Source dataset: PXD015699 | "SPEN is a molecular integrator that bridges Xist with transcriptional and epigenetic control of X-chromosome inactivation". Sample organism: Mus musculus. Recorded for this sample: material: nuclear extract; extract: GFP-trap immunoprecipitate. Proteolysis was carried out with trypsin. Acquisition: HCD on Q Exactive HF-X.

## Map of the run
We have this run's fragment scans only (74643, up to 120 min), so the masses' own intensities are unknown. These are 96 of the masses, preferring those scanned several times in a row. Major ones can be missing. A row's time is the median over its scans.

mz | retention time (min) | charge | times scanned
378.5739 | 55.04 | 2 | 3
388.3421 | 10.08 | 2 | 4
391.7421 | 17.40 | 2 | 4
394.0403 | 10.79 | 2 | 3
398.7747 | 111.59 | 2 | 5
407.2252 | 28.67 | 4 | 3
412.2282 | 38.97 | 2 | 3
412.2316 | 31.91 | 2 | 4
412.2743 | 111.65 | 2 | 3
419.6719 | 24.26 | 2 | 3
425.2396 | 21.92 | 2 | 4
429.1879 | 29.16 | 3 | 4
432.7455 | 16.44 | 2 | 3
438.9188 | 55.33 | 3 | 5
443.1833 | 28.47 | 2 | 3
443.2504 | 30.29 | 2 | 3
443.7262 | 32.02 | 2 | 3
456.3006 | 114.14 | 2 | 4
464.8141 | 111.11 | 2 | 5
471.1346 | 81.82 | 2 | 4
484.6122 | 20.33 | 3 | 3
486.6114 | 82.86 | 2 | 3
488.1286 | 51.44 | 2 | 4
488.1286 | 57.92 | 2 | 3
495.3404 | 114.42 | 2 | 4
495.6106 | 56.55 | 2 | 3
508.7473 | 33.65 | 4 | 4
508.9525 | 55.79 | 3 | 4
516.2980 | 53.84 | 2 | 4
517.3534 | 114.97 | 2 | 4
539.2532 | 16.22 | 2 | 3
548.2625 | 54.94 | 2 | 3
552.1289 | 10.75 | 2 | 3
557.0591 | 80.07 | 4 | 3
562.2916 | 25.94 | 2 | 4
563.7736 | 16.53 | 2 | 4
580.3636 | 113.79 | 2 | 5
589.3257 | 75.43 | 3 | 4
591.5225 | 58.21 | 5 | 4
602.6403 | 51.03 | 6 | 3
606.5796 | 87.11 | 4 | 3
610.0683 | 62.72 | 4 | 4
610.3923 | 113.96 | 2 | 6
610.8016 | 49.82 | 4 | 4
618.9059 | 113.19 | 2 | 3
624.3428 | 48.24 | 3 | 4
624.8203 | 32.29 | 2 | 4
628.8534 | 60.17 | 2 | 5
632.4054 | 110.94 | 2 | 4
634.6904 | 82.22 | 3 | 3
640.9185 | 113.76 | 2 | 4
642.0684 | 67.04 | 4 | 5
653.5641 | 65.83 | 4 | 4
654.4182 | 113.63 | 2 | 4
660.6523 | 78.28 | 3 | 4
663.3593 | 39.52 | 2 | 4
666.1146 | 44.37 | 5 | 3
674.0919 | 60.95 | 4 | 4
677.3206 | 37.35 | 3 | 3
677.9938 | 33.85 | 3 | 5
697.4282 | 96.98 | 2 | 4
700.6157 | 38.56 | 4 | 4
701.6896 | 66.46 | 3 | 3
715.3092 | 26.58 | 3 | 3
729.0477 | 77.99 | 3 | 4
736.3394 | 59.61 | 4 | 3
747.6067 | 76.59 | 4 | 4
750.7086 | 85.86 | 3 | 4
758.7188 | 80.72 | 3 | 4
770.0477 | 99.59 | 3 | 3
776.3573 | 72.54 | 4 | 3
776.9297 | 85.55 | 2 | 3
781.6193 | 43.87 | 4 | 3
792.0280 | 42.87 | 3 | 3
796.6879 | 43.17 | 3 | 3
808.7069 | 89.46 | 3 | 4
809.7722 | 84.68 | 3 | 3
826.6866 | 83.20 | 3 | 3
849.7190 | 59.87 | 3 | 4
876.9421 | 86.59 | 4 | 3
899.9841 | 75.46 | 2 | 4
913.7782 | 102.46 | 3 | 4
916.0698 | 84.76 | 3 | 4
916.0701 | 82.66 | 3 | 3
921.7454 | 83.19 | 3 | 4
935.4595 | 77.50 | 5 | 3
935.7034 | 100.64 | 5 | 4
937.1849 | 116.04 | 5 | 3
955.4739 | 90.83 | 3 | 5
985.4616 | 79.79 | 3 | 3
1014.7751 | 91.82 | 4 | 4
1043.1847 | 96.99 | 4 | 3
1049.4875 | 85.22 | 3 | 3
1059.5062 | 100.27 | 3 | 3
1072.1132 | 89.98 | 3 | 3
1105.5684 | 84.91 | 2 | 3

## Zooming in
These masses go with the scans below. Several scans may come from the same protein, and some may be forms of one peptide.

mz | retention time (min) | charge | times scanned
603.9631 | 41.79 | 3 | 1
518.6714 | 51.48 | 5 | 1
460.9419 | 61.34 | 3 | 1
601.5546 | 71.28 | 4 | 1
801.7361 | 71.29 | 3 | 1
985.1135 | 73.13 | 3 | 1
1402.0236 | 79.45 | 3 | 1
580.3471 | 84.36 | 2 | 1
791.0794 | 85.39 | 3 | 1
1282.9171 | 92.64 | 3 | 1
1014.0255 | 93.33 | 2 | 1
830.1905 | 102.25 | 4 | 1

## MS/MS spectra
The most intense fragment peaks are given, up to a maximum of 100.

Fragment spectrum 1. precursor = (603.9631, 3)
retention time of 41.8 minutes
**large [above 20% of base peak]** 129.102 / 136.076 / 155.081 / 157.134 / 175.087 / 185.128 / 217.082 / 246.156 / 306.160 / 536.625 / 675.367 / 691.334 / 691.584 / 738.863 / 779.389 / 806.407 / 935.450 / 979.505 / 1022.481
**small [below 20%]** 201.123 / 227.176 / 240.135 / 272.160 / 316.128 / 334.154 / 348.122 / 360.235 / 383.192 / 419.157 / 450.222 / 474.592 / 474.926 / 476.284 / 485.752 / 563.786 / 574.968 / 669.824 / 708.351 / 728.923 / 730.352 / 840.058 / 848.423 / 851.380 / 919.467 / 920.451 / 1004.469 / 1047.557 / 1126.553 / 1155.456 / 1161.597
Interpreted peaks:
129.102	y1-H2O+
306.160	a2+
334.154	b2+
730.352	y12-NH3++
738.863	y12++
848.423	y7+
919.467	y8+
1047.557	y9+
1161.597	y10+
Peptide matches:
1) FWWENKANAQMKEK, probability 90%
From: Centrosomal AT-AC splicing factor (Cenatac, Q4VA36)
Probable second peptide in the scan: ALSEMASEQLK, charge 2, m/z 603.81; its peaks: b2+ 185.128, b3+ 272.160, y6+ 675.367, y7+ 806.407, y8+ 935.450, y9+ 1022.481

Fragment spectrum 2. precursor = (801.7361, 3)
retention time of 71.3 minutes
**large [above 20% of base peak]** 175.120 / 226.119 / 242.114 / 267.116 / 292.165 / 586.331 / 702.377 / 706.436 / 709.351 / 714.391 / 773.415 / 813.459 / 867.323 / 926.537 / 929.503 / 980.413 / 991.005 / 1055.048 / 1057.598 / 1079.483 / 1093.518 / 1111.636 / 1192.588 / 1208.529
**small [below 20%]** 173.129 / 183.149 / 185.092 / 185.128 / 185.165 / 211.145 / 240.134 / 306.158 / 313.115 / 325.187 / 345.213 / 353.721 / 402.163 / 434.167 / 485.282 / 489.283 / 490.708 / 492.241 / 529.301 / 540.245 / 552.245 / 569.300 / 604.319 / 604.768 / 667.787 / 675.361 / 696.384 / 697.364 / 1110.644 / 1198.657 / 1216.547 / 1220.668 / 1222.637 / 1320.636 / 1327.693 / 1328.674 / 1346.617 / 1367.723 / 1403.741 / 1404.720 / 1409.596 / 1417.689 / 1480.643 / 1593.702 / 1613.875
Interpreted peaks:
175.120	y1+
267.116	a2+
306.158	y2+
325.187	internal GVAP
492.241	y3+
529.301	y9++
552.245	b4+
702.377	y5+
773.415	y6+
929.503	y8+
991.005	y17++
1055.048	y18++
1057.598	y9+
1220.668	y10+
1346.617	b11+
1367.723	y11+
Peptide matches:
1) MYKEEGLNAFYKGVAPLWMR, probability 99%
From: Solute carrier family 25 member 3 (Slc25a3, Q8VEM8)

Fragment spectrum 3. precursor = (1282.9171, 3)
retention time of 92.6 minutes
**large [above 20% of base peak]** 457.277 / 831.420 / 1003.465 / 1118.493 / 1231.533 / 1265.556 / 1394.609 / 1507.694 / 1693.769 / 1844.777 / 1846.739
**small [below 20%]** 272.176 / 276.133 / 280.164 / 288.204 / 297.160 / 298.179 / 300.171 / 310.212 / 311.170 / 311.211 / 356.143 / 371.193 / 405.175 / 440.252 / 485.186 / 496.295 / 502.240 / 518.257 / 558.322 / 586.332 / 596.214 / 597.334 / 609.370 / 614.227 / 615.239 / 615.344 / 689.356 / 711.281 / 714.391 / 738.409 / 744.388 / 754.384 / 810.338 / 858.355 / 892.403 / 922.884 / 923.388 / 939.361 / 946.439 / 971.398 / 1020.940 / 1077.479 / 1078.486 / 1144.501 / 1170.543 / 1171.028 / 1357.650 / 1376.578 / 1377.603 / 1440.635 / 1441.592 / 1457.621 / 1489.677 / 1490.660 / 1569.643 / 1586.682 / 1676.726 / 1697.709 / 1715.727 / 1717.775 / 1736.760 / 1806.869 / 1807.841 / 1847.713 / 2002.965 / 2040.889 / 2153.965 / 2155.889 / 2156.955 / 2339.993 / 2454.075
Interpreted peaks:
272.176	internal LW-CO
276.133	b2+
300.171	internal LW
310.212	internal PVL
311.170	internal PVN
356.143	internal PEE
371.193	internal QEL
405.175	b3+
440.252	y4-NH3+
457.277	y4+
485.186	internal PEEE
502.240	y10++
518.257	b4+
558.322	y5+
597.334	y6-H2O+
609.370	internal PVLWL
614.227	internal PEEEE
615.344	y6+
711.281	internal PEEEEP
744.388	y7+
831.420	y8+
858.355	b14++
922.884	b15++
923.388	b15++ M+1
946.439	y9+
971.398	b16++
1003.465	y10+
1020.940	b17++
1077.479	b18++
1118.493	y11+
1144.501	b9+
1170.543	b19++
1231.533	b10+
1265.556	y12+
1376.578	y13-H2O+
1377.603	y13-NH3+
1394.609	y13+
1457.621	b12+
1489.677	y14-H2O+
1490.660	y14-NH3+
1507.694	y14+
1569.643	b13-NH3+
1586.682	b13+
1676.726	y15-NH3+
1693.769	y15+
1697.709	b14-H2O+
1715.727	b14+
1806.869	y16+
1844.777	b15+
2002.965	y18+
2040.889	b17+
2153.965	b18+
Peptide matches:
1) FQELSWDHTSPEEEEPVLWLEFDGDSEGTPVNK, probability 99%
From: FERM domain-containing protein 8 (Frmd8, Q3UFK8)

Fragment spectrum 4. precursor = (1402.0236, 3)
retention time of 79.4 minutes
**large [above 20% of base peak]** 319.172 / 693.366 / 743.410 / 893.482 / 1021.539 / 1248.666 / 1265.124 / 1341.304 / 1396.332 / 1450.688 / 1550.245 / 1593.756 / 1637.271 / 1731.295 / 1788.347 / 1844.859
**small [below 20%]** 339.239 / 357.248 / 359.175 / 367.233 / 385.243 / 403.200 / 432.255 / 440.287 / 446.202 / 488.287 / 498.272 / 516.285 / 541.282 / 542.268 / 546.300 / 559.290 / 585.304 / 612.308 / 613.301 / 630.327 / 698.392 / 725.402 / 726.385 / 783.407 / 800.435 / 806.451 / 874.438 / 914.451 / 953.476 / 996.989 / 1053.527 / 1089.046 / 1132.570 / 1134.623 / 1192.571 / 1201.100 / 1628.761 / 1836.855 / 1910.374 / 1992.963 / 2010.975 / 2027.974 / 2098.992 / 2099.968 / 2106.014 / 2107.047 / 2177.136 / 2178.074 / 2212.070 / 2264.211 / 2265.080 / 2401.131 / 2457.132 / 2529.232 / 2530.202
Interpreted peaks: -
Peptide matches: unidentified

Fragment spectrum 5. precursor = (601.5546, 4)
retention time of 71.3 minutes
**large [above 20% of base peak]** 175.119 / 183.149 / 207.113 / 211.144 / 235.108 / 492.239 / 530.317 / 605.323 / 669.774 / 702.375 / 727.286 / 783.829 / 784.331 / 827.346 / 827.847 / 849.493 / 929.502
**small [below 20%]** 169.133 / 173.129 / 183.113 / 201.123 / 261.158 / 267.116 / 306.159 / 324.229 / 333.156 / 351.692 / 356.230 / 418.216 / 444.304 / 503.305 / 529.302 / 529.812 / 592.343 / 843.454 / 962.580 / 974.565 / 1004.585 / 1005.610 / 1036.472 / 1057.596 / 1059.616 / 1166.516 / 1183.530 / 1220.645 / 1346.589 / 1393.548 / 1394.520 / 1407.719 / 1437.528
Same neutral mass as scan 2, at another charge and at about the same time. Recurring here: scan 2's y1+, y2+, y3+, y5+, y8+, y9+ and y9++.
Interpreted peaks:
175.119	y1+
267.116	a2+
306.159	y2+
333.156	internal NAF
351.692	y5++
356.230	internal KGVA
492.239	y3+
529.302	y9++
605.323	y4+
702.375	y5+
929.502	y8+
1036.472	b9+
1057.596	y9+
1166.516	b10-NH3+
Peptide matches:
1) MYKEEGLNAFYKGVAPLWMR, probability 90%
From: Solute carrier family 25 member 3 (Slc25a3, Q8VEM8)

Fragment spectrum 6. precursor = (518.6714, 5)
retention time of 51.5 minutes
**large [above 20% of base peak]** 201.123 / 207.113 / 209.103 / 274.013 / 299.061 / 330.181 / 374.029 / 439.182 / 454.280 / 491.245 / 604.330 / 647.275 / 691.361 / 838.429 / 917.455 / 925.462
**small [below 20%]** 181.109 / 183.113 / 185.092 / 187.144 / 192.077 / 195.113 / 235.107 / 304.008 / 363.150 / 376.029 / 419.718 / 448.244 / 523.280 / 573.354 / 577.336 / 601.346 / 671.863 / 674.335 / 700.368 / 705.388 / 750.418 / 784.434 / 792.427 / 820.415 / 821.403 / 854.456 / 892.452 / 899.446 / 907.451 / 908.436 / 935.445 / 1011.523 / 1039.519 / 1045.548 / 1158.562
Interpreted peaks:
181.109	a2+
209.103	b2+
439.182	internal PPED
448.244	y12+++
454.280	internal PRLS
523.280	y9++
601.346	internal PRLSF
604.330	y5+
647.275	b6+
671.863	y12++
899.446	y8-H2O+
917.455	y8+
1045.548	y9+
Peptide matches:
1) AHPPEDPRLSFPSIKPDTDQTLK, probability 90%
From: Zinc finger protein ubi-d4 (Dpf2, Q61103)

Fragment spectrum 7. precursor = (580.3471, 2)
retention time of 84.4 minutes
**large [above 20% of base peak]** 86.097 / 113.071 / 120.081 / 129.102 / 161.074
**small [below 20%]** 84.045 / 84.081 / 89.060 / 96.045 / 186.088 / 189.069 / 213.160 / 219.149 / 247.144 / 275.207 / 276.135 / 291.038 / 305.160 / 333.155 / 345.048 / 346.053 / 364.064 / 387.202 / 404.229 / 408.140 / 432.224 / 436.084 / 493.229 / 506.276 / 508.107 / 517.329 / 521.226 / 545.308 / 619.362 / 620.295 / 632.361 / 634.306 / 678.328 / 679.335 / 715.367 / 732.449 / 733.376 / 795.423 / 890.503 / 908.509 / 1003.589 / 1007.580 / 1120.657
Interpreted peaks:
86.097	Imm-L/I
129.102	a2+
506.276	y4+
619.362	y5+
732.449	y6+
890.503	y8+
1003.589	y9+
Peptide matches:
1) GVLGTILTMVR, probability 99%
From: Dicarboxylate carrier UCP2 (Ucp2, P70406) (or a close relative)
Probable second peptide in the scan: GMGGAFVLVLYDEIKK, charge 3, m/z 580.65; its peaks: b2+ 189.069, y2+ 275.207, y5+ 632.361, b8+ 733.376, y6+ 795.423, y7+ 908.509, y8+ 1007.580, y9+ 1120.657

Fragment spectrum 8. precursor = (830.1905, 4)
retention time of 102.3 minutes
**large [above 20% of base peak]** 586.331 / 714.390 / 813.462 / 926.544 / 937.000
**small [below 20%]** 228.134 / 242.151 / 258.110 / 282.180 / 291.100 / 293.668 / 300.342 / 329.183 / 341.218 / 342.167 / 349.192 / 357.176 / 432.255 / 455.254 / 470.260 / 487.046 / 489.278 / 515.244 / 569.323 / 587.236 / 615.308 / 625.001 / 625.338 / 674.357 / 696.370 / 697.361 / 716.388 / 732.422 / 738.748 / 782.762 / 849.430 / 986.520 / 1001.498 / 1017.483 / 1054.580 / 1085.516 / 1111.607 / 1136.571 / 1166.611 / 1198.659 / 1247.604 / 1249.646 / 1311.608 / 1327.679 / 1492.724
Interpreted peaks:
258.110	b3+
282.180	internal PLA
329.183	a4+
357.176	b4+
470.260	b5+
569.323	b6+
625.001	y17+++
625.338	y11++
714.390	b7-H2O+
849.430	y7+
937.000	y17++
986.520	y18++
1136.571	y10+
1247.604	b12+
1249.646	y11+
1492.724	y13+
Peptide matches:
1) AADVLVYLADDTVVPLAVENLSSISAHELHR, probability 90%
From: FERM domain-containing protein 8 (Frmd8, Q3UFK8)

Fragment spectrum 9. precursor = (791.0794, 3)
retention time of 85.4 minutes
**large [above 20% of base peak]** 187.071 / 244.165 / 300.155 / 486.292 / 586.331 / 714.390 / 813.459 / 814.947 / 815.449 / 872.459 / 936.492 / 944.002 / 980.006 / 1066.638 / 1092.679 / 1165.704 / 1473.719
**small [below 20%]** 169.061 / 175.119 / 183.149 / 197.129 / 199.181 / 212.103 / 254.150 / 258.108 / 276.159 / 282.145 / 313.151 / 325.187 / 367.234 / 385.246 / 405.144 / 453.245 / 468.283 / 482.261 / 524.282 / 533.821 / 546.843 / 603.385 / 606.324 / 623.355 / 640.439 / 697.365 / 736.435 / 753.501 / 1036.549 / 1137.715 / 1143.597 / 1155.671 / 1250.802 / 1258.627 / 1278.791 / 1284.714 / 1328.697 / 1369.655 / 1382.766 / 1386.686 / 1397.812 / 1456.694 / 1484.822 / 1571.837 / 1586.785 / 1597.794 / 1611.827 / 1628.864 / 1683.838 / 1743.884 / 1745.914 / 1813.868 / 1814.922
Interpreted peaks:
169.061	b2-H2O+
187.071	b2+
276.159	y2+
282.145	b3-H2O+
300.155	b3+
468.283	y4-H2O+
482.261	b5-H2O+
486.292	y4+
533.821	y9-H2O++
814.947	y15++
815.449	y15++ M+1
872.459	y16++
936.492	y17++
980.006	y18++
1036.549	y19++
1066.638	y9-H2O+
1155.671	y10+
1284.714	y11+
1397.812	y12+
1484.822	y13+
Peptide matches:
1) EGLISQDGSSLEALLRTDPLEK, probability 99%
From: Zinc finger protein ubi-d4 (Dpf2, Q61103)
Probable second peptide in the scan: LLGRVTIAQGGVLPNIQAVLLPK, charge 3, m/z 790.83; its peaks: y2+ 244.165, y6+ 640.439, b7+ 753.501, y10+ 1092.679, b12+ 1165.704, b13+ 1278.791

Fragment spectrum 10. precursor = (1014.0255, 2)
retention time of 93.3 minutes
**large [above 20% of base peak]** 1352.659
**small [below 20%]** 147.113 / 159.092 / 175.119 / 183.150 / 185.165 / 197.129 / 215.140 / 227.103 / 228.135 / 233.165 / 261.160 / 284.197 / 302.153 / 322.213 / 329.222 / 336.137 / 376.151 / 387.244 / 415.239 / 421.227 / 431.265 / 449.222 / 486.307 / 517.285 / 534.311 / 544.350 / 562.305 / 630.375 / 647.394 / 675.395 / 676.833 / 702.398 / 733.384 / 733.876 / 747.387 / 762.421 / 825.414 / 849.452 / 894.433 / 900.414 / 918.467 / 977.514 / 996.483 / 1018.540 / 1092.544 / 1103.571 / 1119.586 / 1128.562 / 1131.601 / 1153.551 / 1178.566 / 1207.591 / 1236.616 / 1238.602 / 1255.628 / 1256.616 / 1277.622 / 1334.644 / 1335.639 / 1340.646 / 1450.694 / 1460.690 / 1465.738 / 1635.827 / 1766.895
Interpreted peaks:
175.119	y1+
233.165	a2+
261.160	b2+
284.197	internal GLI
302.153	internal MGL
336.137	internal FMG
376.151	internal PYD
415.239	internal MGLI
421.227	a4+
449.222	b4+
534.311	a5+
562.305	b5+
647.394	a6+
675.395	b6+
676.833	y12++
733.384	y13++
762.421	y7+
849.452	y8+
977.514	y9+
1092.544	y10+
1238.602	y11-NH3+
1255.628	y11+
1334.644	y12-H2O+
1335.639	y12-NH3+
1352.659	y12+
1465.738	y13+
1635.827	y15+
1766.895	y16+
Peptide matches:
1) IFMGLIPYDQSGFVNGIR, probability 99%
From: Mediator of RNA polymerase II transcription subunit 25 (Med25, Q8VCB2)

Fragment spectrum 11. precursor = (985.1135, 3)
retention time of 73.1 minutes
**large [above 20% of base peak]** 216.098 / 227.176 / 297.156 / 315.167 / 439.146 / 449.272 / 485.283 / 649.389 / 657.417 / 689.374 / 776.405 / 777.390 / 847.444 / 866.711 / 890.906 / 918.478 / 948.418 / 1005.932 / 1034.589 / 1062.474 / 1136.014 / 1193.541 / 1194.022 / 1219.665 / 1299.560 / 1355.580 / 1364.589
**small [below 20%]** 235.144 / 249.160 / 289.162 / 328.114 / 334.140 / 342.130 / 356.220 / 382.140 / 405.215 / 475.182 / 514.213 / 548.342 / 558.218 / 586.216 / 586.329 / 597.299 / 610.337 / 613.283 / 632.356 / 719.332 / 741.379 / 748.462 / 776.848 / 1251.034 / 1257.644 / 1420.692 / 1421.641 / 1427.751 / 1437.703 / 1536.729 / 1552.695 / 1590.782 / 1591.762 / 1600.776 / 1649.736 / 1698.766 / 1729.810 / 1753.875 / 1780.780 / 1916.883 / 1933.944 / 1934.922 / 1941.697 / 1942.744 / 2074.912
Interpreted peaks:
227.176	b2+
328.114	internal PDD
342.130	internal EPD
356.220	b3+
475.182	internal PDDF
597.299	y9++
657.417	y5+
719.332	y11++
776.848	y12++
866.711	y21+++
890.906	y14++
948.418	y15++
1005.932	y16++
1062.474	y17++
1136.014	y18++
1251.034	y20++
1299.560	y21++
1355.580	y22-NH3++
1552.695	y12+
Peptide matches:
1) IIEPDDFLDDLDDEDYEEDTPKRR, probability 99%
From: Zinc finger protein ubi-d4 (Dpf2, Q61103)

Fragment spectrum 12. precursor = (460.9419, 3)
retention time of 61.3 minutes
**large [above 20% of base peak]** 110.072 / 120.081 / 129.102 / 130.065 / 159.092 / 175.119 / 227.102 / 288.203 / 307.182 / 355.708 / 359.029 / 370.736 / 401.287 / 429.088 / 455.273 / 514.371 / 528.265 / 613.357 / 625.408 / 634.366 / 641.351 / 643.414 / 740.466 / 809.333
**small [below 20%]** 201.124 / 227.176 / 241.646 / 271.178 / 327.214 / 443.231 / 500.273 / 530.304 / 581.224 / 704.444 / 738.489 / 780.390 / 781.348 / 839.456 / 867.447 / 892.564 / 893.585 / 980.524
Interpreted peaks:
159.092	Imm-W
175.119	y1+
227.102	internal PE
227.176	internal LL
271.178	y2-NH3+
288.203	y2+
327.214	b3+
370.736	y6++
401.287	y3+
455.273	b4+
514.371	y4+
528.265	internal GRQW
613.357	a5+
625.408	y5-H2O+
634.366	y10++
641.351	b5+
643.414	y5+
740.466	y6+
839.456	a7+
867.447	b7+
980.524	b8+
Peptide matches:
1) LGRQWPELLLR, probability 99%
From: FERM domain-containing protein 8 (Frmd8, Q3UFK8)

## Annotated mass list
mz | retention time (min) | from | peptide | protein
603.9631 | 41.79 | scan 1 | FWWENKANAQMKEK | Cenatac
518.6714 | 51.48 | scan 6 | AHPPEDPRLSFPSIKPDTDQTLK | Dpf2
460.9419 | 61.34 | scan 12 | LGRQWPELLLR | Frmd8
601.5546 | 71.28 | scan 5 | MYKEEGLNAFYKGVAPLWMR | Slc25a3
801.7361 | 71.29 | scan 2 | MYKEEGLNAFYKGVAPLWMR | Slc25a3
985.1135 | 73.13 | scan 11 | IIEPDDFLDDLDDEDYEEDTPKRR | Dpf2
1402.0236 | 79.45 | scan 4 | unlabelled | -
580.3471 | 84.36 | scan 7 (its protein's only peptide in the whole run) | GVLGTILTMVR | Ucp2 (or a close relative) (rests on one peptide)
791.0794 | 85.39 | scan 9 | EGLISQDGSSLEALLRTDPLEK | Dpf2
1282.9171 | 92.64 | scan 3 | FQELSWDHTSPEEEEPVLWLEFDGDSEGTPVNK | Frmd8
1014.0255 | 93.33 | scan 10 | IFMGLIPYDQSGFVNGIR | Med25
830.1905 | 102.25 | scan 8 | AADVLVYLADDTVVPLAVENLSSISAHELHR | Frmd8

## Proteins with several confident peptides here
- Scans 3, 8 and 12: 3 peptides of FERM domain-containing protein 8 (Frmd8, Q3UFK8). These scans cover residues 29-59, 97-107 and 318-350 of its 466 residues.
- Scans 6, 9 and 11: 3 peptides of Zinc finger protein ubi-d4 (Dpf2, Q61103). These scans cover residues 85-107, 109-130 and 157-180 of its 391 residues.